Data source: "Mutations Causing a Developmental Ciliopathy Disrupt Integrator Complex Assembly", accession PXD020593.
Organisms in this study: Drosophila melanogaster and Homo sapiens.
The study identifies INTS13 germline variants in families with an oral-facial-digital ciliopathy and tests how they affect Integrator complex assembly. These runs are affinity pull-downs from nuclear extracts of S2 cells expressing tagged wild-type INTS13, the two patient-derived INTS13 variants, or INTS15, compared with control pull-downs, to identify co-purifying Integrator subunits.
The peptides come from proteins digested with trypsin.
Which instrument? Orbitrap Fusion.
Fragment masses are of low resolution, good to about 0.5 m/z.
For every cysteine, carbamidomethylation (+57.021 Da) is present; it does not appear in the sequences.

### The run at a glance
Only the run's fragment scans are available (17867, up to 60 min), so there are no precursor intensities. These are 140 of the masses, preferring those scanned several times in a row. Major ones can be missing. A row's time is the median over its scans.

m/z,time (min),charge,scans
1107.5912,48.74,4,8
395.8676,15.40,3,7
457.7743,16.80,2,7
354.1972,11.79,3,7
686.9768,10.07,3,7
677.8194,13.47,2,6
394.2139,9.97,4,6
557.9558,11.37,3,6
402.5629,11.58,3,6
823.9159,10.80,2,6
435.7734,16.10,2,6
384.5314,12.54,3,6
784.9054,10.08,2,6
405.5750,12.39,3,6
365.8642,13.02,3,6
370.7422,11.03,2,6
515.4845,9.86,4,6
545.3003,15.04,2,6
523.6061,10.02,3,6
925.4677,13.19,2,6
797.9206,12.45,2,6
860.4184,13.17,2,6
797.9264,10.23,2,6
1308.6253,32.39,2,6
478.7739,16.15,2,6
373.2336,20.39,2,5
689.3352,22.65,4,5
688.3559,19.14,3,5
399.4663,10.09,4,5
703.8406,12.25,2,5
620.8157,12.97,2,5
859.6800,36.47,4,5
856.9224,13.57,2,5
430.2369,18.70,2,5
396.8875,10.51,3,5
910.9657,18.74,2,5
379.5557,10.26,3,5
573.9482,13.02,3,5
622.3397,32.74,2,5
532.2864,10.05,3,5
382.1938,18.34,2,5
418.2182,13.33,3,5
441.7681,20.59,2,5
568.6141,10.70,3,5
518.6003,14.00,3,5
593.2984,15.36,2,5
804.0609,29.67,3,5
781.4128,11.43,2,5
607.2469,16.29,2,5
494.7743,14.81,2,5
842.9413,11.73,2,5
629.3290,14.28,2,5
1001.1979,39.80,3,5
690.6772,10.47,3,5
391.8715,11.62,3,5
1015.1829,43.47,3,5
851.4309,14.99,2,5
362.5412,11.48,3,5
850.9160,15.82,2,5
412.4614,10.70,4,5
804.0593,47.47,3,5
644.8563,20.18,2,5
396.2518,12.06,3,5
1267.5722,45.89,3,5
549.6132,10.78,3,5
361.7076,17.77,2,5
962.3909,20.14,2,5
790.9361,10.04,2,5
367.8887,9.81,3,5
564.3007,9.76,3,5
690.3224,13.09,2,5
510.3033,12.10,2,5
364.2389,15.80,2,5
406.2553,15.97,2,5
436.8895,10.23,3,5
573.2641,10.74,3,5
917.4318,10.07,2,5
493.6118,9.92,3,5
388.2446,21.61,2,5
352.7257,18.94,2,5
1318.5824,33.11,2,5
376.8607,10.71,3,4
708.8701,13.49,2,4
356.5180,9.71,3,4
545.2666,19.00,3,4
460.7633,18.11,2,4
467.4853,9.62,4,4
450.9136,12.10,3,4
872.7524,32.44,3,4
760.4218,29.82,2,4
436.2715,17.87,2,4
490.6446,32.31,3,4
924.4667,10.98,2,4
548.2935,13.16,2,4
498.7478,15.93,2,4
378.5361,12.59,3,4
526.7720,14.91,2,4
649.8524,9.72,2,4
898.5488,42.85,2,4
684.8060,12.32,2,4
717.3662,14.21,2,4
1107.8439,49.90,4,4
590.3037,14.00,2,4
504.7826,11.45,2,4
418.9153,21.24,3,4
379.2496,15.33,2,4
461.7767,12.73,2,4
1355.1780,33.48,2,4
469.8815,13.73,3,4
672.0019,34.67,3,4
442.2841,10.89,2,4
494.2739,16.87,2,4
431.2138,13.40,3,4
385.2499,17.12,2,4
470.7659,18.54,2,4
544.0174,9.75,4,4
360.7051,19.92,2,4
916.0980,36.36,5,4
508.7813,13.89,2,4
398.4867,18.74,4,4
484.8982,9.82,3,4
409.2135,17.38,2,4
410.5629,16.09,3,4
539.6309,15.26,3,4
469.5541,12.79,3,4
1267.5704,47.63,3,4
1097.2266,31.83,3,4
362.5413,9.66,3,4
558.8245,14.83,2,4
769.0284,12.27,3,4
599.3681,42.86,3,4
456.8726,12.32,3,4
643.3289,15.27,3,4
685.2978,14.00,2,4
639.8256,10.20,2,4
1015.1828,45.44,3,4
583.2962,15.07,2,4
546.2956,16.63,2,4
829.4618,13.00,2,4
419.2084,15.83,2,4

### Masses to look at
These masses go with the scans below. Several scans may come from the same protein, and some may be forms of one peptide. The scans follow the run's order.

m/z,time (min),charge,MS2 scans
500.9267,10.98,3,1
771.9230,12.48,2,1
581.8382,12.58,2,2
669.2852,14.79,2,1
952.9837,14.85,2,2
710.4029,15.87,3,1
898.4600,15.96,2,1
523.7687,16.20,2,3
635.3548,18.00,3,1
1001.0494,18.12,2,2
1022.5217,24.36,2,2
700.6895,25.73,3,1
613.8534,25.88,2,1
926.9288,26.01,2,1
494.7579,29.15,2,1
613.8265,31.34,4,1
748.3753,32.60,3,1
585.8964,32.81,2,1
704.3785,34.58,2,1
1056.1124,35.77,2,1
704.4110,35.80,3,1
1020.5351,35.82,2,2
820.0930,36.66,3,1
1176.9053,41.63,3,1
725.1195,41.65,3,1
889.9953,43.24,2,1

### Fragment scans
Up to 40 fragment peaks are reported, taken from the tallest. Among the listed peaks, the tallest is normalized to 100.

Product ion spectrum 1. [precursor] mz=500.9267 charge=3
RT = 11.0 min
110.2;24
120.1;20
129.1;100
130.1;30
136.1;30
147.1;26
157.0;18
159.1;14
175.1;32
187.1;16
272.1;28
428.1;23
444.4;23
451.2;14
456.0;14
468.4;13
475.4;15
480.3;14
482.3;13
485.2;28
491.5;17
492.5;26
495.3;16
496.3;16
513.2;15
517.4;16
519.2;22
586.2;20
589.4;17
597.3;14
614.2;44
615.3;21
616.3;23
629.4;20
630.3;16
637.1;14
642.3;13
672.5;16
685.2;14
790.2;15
Fragment assignments: a(1) or y(1)-18 (129.1), y(1) (147.1), y(3)-17 (272.1), b(4) (428.1), y(9)^2+ (444.4), b(5) (485.2), y(5) (517.4), a(6) (586.2), b(6) (614.2), b(6) 13C (615.3), y(6) (616.3), y(13)^2+ (637.1), b(13)^2+ (642.3)
Peptide: RAAEGEPSSVEVAAK
Match confidence: 0.99
Other candidates: nothing close

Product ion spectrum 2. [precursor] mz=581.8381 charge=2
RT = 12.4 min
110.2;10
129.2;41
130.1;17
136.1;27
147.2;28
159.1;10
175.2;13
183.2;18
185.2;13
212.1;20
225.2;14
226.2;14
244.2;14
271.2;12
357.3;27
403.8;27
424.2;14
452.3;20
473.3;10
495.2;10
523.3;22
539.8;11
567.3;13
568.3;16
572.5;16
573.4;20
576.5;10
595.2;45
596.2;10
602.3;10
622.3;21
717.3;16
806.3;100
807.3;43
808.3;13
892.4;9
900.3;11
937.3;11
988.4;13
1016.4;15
Fragment assignments: y(1)-18 (129.2), y(1) (147.2), b(2) (271.2), y(3) (357.3), b(7)^2+ (403.8), b(8)^2+ (452.3), y(5) (568.3), b(5) (595.2), b(5) 13C (596.2), b(7) (806.3), b(7) 13C (807.3), y(8) (892.4), b(9) (1016.4)
Peptide: NRPQVPNPIK
Match confidence: 0.99
Other candidates: nothing close

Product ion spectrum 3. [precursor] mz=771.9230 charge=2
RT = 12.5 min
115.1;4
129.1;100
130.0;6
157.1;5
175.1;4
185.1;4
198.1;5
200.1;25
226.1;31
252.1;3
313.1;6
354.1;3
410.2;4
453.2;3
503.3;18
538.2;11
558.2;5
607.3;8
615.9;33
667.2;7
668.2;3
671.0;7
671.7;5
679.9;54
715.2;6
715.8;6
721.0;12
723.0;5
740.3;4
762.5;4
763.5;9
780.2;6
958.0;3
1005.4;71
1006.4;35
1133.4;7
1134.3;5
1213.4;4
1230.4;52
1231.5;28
Fragment assignments: y(1) (175.1), b(2) (185.1), b(3) (313.1), b(4) (410.2), y(8)^2+ (503.3), b(5) (538.2), y(9)-18^2+ (558.2), y(10)^2+ (615.9), y(5) (667.2), y(5) 13C (668.2), y(11)^2+ (679.9), y(12)^2+ (715.2), y(6) (780.2), y(8) (1005.4), y(8) 13C (1006.4), y(9) (1133.4), y(9) 13C (1134.3), y(10)-17 (1213.4), y(10) (1230.4), y(10) 13C (1231.5)
Peptide: IAKPQPQLSQYNR
Match confidence: 0.99
Other candidates: nothing close

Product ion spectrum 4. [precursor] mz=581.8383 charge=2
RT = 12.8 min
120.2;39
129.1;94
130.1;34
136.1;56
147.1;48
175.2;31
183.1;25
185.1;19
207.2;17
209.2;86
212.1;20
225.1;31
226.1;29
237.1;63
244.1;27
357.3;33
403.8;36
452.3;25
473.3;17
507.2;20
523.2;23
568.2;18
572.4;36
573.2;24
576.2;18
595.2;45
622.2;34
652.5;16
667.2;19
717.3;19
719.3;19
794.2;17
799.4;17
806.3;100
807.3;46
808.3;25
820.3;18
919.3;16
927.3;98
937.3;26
The same precursor as scan 2 and at about the same time. Recurring here: scan 2's b(5), b(7), b(7)^2+, b(8)^2+, y(1), y(3) and y(5).
Fragment assignments: y(1)-18 (129.1), y(1) (147.1), y(3) (357.3), b(7)^2+ (403.8), b(8)^2+ (452.3), y(5) (568.2), precursor-18^2+ (572.4), b(5) (595.2), y(6) (667.2), b(7) (806.3), b(7) 13C (807.3)
Peptide: NRPQVPNPIK
Match confidence: 0.99
Other candidates: nothing close

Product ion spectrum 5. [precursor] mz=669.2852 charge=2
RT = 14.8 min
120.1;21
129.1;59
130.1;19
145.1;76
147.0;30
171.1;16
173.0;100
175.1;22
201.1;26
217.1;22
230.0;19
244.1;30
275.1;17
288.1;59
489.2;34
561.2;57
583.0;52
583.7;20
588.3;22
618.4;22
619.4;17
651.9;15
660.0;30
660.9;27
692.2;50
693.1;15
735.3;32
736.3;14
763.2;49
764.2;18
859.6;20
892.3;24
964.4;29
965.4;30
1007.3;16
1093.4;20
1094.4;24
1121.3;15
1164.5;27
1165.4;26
Fragment assignments: y(1) (175.1), b(2) (217.1), y(2) (288.1), y(5) (561.2), precursor-18^2+ (660.0), y(6) (692.2), y(6) 13C (693.1), y(7) (763.2), y(7) 13C (764.2), y(8) (892.3), y(9) (1007.3), y(10) (1121.3)
Peptide: TDNDEAMGTDLR
Match confidence: 0.99
Other candidates: nothing close

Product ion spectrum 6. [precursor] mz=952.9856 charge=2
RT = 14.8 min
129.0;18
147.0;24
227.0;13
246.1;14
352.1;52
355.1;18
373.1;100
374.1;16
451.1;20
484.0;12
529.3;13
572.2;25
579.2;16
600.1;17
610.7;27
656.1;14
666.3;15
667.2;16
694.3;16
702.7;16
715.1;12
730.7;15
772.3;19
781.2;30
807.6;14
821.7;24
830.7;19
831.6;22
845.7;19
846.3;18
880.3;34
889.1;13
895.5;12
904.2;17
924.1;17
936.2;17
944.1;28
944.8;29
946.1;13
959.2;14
Fragment assignments: y(1)-18 (129.0), y(1) (147.0), b(3) (352.1), y(3)-18 (355.1), y(3) (373.1), y(3) 13C (374.1), b(4) (451.1), b(9)^2+ or y(9)-18^2+ (529.3), y(5) (572.2), b(5) (579.2), y(6)-18 or b(11)^2+ (667.2), b(15)^2+ (880.3), y(15)^2+ (895.5), precursor-18^2+ (944.1)
Peptide: DVHVQNHNLYIAQPEK
Match confidence: 0.99
Other candidates: nothing close

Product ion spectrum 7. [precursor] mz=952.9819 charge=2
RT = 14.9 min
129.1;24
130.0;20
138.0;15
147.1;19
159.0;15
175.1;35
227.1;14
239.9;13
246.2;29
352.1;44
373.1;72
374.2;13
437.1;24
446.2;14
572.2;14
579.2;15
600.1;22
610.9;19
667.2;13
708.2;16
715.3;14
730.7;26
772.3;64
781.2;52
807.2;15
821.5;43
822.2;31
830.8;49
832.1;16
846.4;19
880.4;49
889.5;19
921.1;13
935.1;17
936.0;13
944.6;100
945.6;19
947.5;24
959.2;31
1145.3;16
The same precursor as scan 6 and at about the same time. Shared peaks include scan 6's b(3), b(5), b(15)^2+, y(1), y(3) and y(5).
Fragment assignments: y(1)-18 (129.1), y(1) (147.1), b(3) (352.1), y(3) (373.1), y(3) 13C (374.2), y(5) (572.2), b(5) (579.2), b(10)^2+ (610.9), b(15)^2+ (880.4)
Peptide: DVHVQNHNLYIAQPEK
Match confidence: 0.98
Other candidates: nothing close

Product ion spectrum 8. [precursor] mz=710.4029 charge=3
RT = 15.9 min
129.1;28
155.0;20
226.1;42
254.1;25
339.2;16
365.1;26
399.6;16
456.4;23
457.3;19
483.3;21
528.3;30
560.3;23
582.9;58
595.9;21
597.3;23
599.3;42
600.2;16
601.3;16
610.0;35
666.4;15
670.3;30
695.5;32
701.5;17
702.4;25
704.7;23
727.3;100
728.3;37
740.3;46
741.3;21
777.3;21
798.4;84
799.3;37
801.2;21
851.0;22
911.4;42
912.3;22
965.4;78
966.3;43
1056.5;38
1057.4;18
Fragment assignments: y(1)-18 (129.1), y(2)-18 (226.1), y(9)^2+ (399.6), y(10)^2+ (456.4), b(10)^2+ (483.3), y(5) (528.3), b(12)^2+ (560.3), y(13)^2+ (582.9), y(6) (599.3), y(6) 13C (600.2), b(13)^2+ (610.0), b(14)^2+ (666.4), y(7) (670.3), y(16)^2+ (695.5), b(15)^2+ (702.4), precursor-18^3+ (704.7), y(8) (727.3), y(8) 13C (728.3), b(7) (740.3), b(7) 13C (741.3), y(9) (798.4), y(9) 13C (799.3), b(18)^2+ (801.2), y(10) (911.4), y(10) 13C (912.3), b(10) or y(21)^2+ (965.4)
Peptide: KAQANNLPGAPGVIAGAAAGRPK
Match confidence: 0.99
Other candidates: nothing close

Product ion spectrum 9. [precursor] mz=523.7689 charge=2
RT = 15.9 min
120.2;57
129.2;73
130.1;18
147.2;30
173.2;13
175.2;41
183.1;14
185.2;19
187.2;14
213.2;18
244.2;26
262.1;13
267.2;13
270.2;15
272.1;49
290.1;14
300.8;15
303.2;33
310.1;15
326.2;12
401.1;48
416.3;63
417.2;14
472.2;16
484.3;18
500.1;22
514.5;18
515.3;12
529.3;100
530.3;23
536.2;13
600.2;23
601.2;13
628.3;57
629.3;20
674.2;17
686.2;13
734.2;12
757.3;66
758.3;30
Fragment assignments: y(1) (175.2), a(2) (262.1), b(2)-18 (272.1), b(2) (290.1), y(2) (303.2), b(3)-18 (401.1), y(3) (416.3), y(3) 13C (417.2), b(4)-18 (500.1), y(4) (529.3), y(4) 13C (530.3), y(5) (628.3), y(5) 13C (629.3), y(6) (757.3), y(6) 13C (758.3)
Peptide: ECEVLLQR
Match confidence: 0.99
Other candidates: nothing close

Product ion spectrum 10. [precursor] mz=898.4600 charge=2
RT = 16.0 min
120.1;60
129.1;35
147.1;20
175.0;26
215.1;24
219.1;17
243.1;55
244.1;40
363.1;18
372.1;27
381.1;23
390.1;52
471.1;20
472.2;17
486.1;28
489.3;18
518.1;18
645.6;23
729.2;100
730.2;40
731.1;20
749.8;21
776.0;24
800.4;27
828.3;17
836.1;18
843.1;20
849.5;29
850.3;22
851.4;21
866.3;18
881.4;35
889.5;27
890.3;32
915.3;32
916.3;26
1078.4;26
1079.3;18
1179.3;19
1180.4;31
Fragment assignments: imm F (120.1), y(1)-18 (129.1), y(1) (147.1), a(2) (215.1), b(2) (243.1), y(2) (244.1), y(3)-18 (363.1), b(3)-18 (372.1), y(3) (381.1), b(3) (390.1), b(4)-18 (471.1), b(4) (489.3), y(4) (518.1), y(6) (729.2), y(6) 13C (730.2), y(7) (828.3), b(7) (881.4), precursor-18^2+ (889.5), precursor-17^2+ (890.3), y(8) (915.3), y(9) (1078.4), y(9) 13C (1079.3)
Peptide: ELFVQTYSVPNHHPK
Match confidence: 0.99
Other candidates: nothing close

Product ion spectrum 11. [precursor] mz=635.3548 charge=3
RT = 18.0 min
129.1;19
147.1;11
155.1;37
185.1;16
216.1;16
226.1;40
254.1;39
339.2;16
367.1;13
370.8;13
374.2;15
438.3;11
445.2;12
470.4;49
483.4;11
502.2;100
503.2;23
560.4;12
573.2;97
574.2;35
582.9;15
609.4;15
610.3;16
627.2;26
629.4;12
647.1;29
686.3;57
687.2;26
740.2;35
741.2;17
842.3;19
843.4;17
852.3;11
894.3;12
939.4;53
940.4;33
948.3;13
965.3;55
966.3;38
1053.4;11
Against scan 8, this peptide measures about 225.14 Da lighter. The peaks in common include scan 8's b(7), b(10)^2+ and b(12)^2+. Moved by the same mass: that scan's y(6) to 374.2 (y(4) here), y(7) to 445.2 (y(5) here), y(8) to 502.2 (y(6) here), y(9) to 573.2 (y(7) here), y(10) to 686.3 (y(8) here).
Fragment assignments: b(7)^2+ (370.8), y(4) (374.2), y(5) (445.2), y(11)^2+ (470.4), b(10)^2+ (483.4), y(6) (502.2), y(6) 13C (503.2), b(12)^2+ (560.4), y(7) (573.2), y(7) 13C (574.2), y(14)^2+ (582.9), b(13)^2+ or b(6)-17 (610.3), b(6) (627.2), precursor-18^3+ (629.4), y(8) (686.3), y(8) 13C (687.2), b(7) (740.2), b(7) 13C (741.2), y(10) (842.3), b(9) (894.3), y(11) (939.4), y(11) 13C (940.4), b(10)-17 (948.3), b(10) (965.3), b(10) 13C (966.3)
Peptide: KAQANNLPGAPGVIAGAAAGR
Match confidence: 0.99
Other candidates: nothing close

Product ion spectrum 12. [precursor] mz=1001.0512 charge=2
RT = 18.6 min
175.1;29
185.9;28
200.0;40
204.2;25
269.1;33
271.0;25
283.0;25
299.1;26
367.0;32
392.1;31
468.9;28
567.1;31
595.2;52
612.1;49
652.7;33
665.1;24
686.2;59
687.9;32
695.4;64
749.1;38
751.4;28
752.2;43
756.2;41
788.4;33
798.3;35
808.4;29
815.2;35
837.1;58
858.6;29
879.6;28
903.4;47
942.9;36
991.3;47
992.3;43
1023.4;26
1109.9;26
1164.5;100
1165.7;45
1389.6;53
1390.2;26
Relative to scan 8, this peptide measures about 128.10 Da lighter. Shared peaks include that scan's y(9) and y(16)^2+. Shifted by that mass: that scan's b(7) to 612.1 (b(6) here).
Fragment assignments: b(2) (200.0), b(3) (271.0), b(4)-18 (367.0), b(6)-17 (595.2), b(6) (612.1), y(16)^2+ (695.4), b(8)-17 (749.1), y(9) (798.3), b(9) (837.1), b(20)^2+ (879.6), b(11) (991.3), y(13) (1164.5), y(13) 13C (1165.7), y(16) (1389.6)
Peptide: AQANNLPGAPGVIAGAAAGRPK
Match confidence: 0.90
Other candidates: nothing close

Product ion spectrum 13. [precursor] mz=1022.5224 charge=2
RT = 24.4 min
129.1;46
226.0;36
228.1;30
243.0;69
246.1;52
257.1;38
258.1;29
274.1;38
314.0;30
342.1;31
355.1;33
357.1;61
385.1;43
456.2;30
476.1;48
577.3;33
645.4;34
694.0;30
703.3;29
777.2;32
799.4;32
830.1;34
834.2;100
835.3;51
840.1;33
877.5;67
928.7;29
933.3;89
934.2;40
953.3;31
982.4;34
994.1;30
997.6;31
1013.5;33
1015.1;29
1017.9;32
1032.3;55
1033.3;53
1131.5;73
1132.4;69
Fragment assignments: y(1)-18 (129.1), y(2)-18 (228.1), y(2) (246.1), y(6) (703.3), b(7) (799.4), precursor-18^2+ (1013.5), y(10) (1131.5)
Peptide: LM[Oxidation]HSNSLNNSNIPRFGVK
Match confidence: 0.90
Other candidates: AANQPESTIVVVGTVTDDAR via the M+1 peak 0.05

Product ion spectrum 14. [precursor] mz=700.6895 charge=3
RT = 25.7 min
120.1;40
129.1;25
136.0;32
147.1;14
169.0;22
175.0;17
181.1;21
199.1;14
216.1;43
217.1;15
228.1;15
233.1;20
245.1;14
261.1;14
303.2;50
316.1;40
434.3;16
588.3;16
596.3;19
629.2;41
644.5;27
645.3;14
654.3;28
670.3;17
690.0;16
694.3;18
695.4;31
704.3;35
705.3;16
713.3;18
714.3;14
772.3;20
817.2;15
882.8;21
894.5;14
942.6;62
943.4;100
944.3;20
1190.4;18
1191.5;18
Fragment assignments: imm F (120.1), imm Y (136.0), y(1) (175.0), b(2)-17 (199.1), b(2) (216.1), y(2) (303.2), y(9)^2+ (596.3), y(15)^3+ (629.2), b(11)-18^2+ (644.5), y(5) (694.3), b(12)^2+ (704.3), y(14)^2+ (894.5), y(7) (942.6), y(15)^2+ (943.4), y(9) (1190.4)
Peptide: SQPFVDHVFTFTYLDKR
Match confidence: 0.99
Other candidates: nothing close

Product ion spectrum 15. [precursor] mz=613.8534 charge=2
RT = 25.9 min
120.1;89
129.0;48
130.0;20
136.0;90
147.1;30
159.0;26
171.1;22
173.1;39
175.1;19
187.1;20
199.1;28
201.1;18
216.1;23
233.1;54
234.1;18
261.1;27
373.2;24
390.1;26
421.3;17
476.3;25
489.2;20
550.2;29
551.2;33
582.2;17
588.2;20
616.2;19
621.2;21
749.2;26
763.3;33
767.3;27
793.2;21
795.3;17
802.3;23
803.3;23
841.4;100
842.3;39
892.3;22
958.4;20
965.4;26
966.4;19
Fragment assignments: y(1)-18 (129.0), y(1) (147.1), b(2) (171.1), y(3) (373.2), y(7)^2+ (421.3), y(7) (841.4), y(7) 13C (842.3)
Peptide: LGSQPLEELLK
Match confidence: 0.90
Other candidates: nothing close

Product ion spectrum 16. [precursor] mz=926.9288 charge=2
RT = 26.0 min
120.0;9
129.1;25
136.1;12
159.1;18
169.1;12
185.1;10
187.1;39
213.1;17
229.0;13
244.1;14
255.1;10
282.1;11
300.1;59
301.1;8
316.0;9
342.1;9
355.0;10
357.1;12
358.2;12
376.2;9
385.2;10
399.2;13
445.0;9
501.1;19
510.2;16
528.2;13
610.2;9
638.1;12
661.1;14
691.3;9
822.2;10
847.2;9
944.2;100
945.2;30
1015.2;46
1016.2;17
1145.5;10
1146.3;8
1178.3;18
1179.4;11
Fragment assignments: imm F (120.0), imm Y (136.1), b(2)-18 (169.1), b(2) (187.1), b(3)-18 (282.1), b(3) (300.1), b(4) (399.2), y(4) (501.1), b(5)-18 (510.2), b(5) (528.2), y(5) (661.1), y(6) (847.2), y(7) (944.2), y(7) 13C (945.2), y(8) (1015.2), y(8) 13C (1016.2), y(9) (1178.3), y(9) 13C (1179.4)
Peptide: SVLVEFYAPWCGHCK
Match confidence: 0.99
Other candidates: nothing close

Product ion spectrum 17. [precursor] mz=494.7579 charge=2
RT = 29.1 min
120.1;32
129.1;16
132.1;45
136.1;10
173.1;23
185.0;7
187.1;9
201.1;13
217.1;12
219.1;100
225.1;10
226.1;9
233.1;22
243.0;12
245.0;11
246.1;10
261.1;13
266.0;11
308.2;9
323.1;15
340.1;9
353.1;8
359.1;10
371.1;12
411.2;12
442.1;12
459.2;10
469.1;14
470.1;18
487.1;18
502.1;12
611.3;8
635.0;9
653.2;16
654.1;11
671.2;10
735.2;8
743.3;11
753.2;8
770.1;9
Fragment assignments: imm F (120.1), y(1) (132.1), y(2) (219.1), b(2)-18 (225.1), b(2) (243.0), b(3)-17 (323.1), b(3) (340.1), a(4) (459.2), b(4)-18 (469.1), b(4)-17 (470.1), b(4) (487.1), b(6)-18 (653.2), b(6) (671.2)
Peptide: QNPFPSVSL
Match confidence: 0.99
Other candidates: nothing close

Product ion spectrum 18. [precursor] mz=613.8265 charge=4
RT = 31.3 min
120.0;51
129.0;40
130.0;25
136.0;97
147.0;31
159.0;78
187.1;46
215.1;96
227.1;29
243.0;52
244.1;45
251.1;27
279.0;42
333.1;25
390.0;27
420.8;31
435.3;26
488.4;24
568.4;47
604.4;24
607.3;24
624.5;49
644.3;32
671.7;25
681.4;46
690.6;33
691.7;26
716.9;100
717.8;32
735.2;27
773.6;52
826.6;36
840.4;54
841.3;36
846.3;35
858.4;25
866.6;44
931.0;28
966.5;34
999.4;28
Fragment assignments: imm Y (136.0), y(1) (147.0), imm W (159.0), a(2) (215.1), b(2) (243.0), y(3) (333.1), y(10)^2+ (568.4), y(12)^2+ (681.4), y(13)^2+ (716.9), y(14)^2+ (773.6), y(15)^2+ (866.6), y(16)^2+ (931.0), y(17)^2+ (966.5)
Peptide: LEYDAEWLAILHSTNHLISVK
Match confidence: 0.99
Other candidates: nothing close

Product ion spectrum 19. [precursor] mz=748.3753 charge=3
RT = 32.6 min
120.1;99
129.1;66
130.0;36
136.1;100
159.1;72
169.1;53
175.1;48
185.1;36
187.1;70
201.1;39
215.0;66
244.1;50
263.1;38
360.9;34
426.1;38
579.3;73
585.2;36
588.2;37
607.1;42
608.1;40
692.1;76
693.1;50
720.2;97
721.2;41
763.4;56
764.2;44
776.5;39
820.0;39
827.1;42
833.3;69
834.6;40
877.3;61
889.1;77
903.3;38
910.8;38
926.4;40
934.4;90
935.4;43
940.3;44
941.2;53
Fragment assignments: imm F (120.1), y(1) (175.1), b(2) (263.1), y(4) (585.2), y(6) (827.1), y(15)^2+ or b(16)-18^2+ (877.3), b(8) (889.1), y(7) (940.3), y(16)^2+ (941.2)
Peptide: FDVELLGDSDVIINQICHR
Match confidence: 0.99
Other candidates: nothing close

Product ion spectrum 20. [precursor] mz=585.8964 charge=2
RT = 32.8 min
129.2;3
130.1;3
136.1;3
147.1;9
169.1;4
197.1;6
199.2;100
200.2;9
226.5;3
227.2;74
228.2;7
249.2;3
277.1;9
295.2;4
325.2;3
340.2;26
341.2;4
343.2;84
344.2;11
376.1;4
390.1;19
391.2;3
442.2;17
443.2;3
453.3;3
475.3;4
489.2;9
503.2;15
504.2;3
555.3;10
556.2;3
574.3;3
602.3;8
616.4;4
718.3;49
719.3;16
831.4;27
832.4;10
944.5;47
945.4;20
Fragment assignments: y(1)-18 (129.2), imm Y (136.1), y(1) (147.1), a(2) (199.2), b(2) (227.2), y(3)-18 (325.2), b(3) (340.2), y(3) (343.2), y(4) (442.2), y(4) 13C (443.2), b(4) (453.3), y(5) (555.3), y(5) 13C (556.2), b(5) (616.4), y(6) (718.3), y(6) 13C (719.3), y(7) (831.4), y(7) 13C (832.4), y(8) (944.5), y(8) 13C (945.4)
Peptide: LILIYLVPVK
Match confidence: 0.99
Other candidates: nothing close

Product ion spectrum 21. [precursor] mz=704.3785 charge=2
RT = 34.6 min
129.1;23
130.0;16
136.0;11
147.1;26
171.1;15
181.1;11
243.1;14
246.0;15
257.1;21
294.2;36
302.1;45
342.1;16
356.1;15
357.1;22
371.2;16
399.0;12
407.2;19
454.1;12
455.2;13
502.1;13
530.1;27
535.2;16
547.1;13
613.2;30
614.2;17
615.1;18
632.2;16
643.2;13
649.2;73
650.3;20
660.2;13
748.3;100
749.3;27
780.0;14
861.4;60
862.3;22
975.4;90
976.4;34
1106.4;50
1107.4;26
Fragment assignments: y(1)-18 (129.1), y(1) (147.1), b(2) (171.1), y(2) (294.2), b(3) (302.1), y(3) (407.2), b(5)-17 (530.1), y(4) (535.2), b(5) (547.1), y(5)-17 or a(6) (632.2), b(6)-17 (643.2), y(5) (649.2), y(5) 13C (650.3), b(6) (660.2), y(6) (748.3), y(6) 13C (749.3), y(7) (861.4), y(7) 13C (862.3), y(8) (975.4), y(8) 13C (976.4), y(9) (1106.4), y(9) 13C (1107.4)
Peptide: LGMMNLVNQLFK
Match confidence: 0.99
Other candidates: nothing close

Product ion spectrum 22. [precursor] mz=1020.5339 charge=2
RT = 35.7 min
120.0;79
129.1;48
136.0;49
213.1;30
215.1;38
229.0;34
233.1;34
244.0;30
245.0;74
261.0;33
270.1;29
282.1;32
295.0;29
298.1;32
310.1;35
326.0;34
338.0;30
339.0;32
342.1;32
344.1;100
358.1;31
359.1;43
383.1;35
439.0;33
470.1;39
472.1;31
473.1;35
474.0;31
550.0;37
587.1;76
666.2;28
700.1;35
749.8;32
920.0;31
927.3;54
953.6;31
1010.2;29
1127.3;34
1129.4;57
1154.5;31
Fragment assignments: y(1)-18 (129.1), imm Y (136.0), b(2) (245.0), y(2) (310.1), b(3)-18 (326.0), b(3) (344.1), b(4)-18 (439.0), y(3) (473.1), y(4) (587.1), y(5) (700.1), y(7) (927.3), y(9) (1154.5)
Peptide: EDVISTLQNLNLINYYK
Match confidence: 0.99
Other candidates: nothing close

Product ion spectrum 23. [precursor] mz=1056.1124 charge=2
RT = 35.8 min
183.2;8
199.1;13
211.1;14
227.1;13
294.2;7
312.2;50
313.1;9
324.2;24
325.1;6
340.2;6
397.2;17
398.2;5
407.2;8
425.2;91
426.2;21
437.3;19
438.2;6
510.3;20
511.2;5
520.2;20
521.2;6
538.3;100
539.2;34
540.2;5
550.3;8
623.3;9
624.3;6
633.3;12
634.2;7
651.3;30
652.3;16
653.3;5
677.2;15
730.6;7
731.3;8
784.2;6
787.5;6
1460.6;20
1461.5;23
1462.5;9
Fragment assignments: b(2) (199.1), b(3)-18 (294.2), b(3) (312.2), a(4) (397.2), b(4)-18 (407.2), b(4) (425.2), b(4) 13C (426.2), a(5) (510.3), b(5)-18 (520.2), b(5)-18 13C (521.2), b(5) (538.3), b(5) 13C (539.2), a(6) (623.3), b(6)-18 (633.3), b(6) (651.3), b(6) 13C (652.3), y(6) (677.2), y(15)^2+ (787.5), y(14) (1460.6), y(14) 13C (1461.5)
Peptide: TPIIIIPSANTSLITMLNAK
Match confidence: 0.90
Other candidates: nothing close

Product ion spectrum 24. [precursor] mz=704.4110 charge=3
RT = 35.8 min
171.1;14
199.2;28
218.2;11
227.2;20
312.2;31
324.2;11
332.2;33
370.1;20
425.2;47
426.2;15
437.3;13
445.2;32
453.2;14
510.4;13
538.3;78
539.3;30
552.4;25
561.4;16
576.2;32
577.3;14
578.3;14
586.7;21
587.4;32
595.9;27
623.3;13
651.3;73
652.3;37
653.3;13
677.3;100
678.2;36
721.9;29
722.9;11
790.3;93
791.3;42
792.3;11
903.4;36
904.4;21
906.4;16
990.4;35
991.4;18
Same neutral mass as scan 23, at another charge and at about the same time. Shared peaks include that scan's b(2), b(3), b(4), b(5), b(6) and y(6).
Fragment assignments: a(2) (171.1), b(2) (199.2), y(2) (218.2), b(3) (312.2), y(3) (332.2), b(4) (425.2), b(4) 13C (426.2), y(4) (445.2), b(5) (538.3), b(5) 13C (539.3), b(11)-18^2+ (552.4), b(11)^2+ (561.4), y(5) (576.2), y(5) 13C (577.3), b(12)-18^2+ (595.9), a(6) (623.3), b(6) (651.3), b(6) 13C (652.3), y(6) (677.3), y(6) 13C (678.2), y(14)-18^2+ (721.9), y(7) (790.3), y(7) 13C (791.3), y(8) (903.4), y(8) 13C (904.4), b(9) (906.4), y(9) (990.4), y(9) 13C (991.4)
Peptide: TPIIIIPSANTSLITMLNAK
Match confidence: 0.99
Other candidates: nothing close

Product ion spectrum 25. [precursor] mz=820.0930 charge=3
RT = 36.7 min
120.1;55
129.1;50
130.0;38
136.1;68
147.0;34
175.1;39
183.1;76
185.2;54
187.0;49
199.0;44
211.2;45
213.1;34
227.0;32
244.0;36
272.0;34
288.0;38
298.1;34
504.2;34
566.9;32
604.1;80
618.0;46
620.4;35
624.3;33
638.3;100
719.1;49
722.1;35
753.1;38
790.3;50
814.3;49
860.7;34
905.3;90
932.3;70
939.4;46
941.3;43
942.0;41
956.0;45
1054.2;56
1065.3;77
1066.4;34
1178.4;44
Fragment assignments: y(1) (175.1), b(4)^2+ (272.0), y(6) (604.1), y(12)^2+ (638.3), y(7) (719.1), y(8) (790.3), y(9) (905.3), b(8) (941.3), y(10) (1065.3), y(10) 13C (1066.4), y(11) (1178.4)
Peptide: LKDWLSVVLEPLCDADSSALAR
Match confidence: 0.99
Other candidates: nothing close

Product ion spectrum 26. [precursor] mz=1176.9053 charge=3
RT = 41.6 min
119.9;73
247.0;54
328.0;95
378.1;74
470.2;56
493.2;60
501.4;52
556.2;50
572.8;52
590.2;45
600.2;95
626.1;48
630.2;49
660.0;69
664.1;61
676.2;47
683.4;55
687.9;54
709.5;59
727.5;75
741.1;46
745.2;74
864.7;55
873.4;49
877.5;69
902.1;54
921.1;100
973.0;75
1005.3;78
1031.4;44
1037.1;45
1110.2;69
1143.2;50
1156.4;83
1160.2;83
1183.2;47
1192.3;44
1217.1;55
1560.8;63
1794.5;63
Fragment assignments: no ion series assigned
Peptide: unidentified

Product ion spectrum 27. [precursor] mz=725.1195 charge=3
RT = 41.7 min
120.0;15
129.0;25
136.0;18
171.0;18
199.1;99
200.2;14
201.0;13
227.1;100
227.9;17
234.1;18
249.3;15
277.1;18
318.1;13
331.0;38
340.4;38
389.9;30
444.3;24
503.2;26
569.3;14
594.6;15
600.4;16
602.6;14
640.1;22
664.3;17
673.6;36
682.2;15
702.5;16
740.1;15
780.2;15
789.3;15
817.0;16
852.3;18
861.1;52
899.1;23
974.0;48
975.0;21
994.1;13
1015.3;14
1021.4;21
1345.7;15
Relative to scan 20, this peptide measures about 1002.56 Da heavier. Shared peaks include that scan's b(2) and b(3). Shifted by that mass: that scan's y(3) to 1345.7 (y(12) here).
Fragment assignments: y(1)-18 (129.0), imm Y (136.0), a(2) (199.1), b(2) (227.1), y(2) (234.1), y(3) (331.0), b(3) (340.4), y(4) (444.3), y(6) (664.3), y(12)^2+ (673.6), y(15)^2+ (861.1), y(17)^2+ (974.0), y(12) (1345.7)
Peptide: LILIYLVPVKMLLGYLPSK
Match confidence: 0.99
Other candidates: nothing close

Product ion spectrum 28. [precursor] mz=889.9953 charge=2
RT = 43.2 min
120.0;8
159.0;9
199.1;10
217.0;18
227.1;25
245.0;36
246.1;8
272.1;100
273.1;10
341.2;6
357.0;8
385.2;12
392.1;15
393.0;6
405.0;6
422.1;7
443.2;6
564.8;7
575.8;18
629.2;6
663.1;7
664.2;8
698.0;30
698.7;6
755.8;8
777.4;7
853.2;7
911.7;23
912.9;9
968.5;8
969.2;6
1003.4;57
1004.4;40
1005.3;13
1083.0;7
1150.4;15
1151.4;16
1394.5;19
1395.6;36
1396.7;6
Fragment assignments: imm F (120.0), b(2) (159.0), y(2)-17 (245.0), b(3) (272.1), a(4) or y(3)-18 (357.0), b(4) (385.2), y(10)^2+ (575.8), b(6) (629.2), y(6) (664.2), y(12)^2+ (698.0), y(7) (777.4), y(9) (1003.4), y(9) 13C (1004.4), y(10) (1150.4), y(12) (1394.5)
Peptide: SAIIPFFPELFAALSR
Match confidence: 0.90
Other candidates: nothing close

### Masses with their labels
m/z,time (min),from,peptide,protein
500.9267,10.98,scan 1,RAAEGEPSSVEVAAK,hyx
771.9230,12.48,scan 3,IAKPQPQLSQYNR,hyx
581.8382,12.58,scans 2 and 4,NRPQVPNPIK,hyx
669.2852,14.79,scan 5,TDNDEAMGTDLR,hyx
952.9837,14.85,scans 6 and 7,DVHVQNHNLYIAQPEK,PCID2
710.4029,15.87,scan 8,KAQANNLPGAPGVIAGAAAGRPK,hyx
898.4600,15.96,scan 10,ELFVQTYSVPNHHPK,CG11583
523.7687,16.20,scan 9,ECEVLLQR,hyx
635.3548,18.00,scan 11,KAQANNLPGAPGVIAGAAAGR,hyx
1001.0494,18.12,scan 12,AQANNLPGAPGVIAGAAAGRPK,hyx
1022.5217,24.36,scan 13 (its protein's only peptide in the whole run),LM[Oxidation]HSNSLNNSNIPRFGVK,PDE4A (rests on one peptide)
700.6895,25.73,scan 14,SQPFVDHVFTFTYLDKR,CG11583
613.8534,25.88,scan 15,LGSQPLEELLK,ldbr
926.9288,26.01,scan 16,SVLVEFYAPWCGHCK,Pdi
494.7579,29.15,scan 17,QNPFPSVSL,PCID2
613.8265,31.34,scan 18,LEYDAEWLAILHSTNHLISVK,ldbr
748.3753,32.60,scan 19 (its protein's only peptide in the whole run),FDVELLGDSDVIINQICHR,Sirt1 (rests on one peptide)
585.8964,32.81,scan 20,LILIYLVPVK,PCID2
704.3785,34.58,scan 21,LGMMNLVNQLFK,PCID2
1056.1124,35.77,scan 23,TPIIIIPSANTSLITMLNAK,hyx
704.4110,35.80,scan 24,TPIIIIPSANTSLITMLNAK,hyx
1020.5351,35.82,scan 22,EDVISTLQNLNLINYYK,Tip60
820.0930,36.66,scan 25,LKDWLSVVLEPLCDADSSALAR,swm
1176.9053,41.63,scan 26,unassigned,-
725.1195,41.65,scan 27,LILIYLVPVKMLLGYLPSK,PCID2
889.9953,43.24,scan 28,SAIIPFFPELFAALSR,Protein VAC14 homolog (Q8T989)

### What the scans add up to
- Scans 1, 2, 3, 4, 5, 8, 9, 11, 12, 23 and 24: 9 peptides of Hyrax (hyx, Q9VHI1). These scans cover residues 122-136, 200-211, 264-273, 280-292, 333-355, 378-397 and 419-426 of its 538 residues.
- Scans 6, 7, 17, 20, 21 and 27: 5 peptides of PCI domain-containing protein 2 homolog (PCID2, Q9VTL1). These scans cover residues 32-47, 164-175, 248-266 and 387-395 of its 395 residues.
- Scans 10 and 14: 2 peptides of Ribosome biogenesis protein BRX1 homolog (CG11583, Q9VZE6). These scans cover residues 175-206 of its 359 residues.
- Scans 15 and 18: 2 peptides of Lariat debranching enzyme (ldbr, Q9VSD7). These scans cover residues 205-215 and 312-332 of its 534 residues.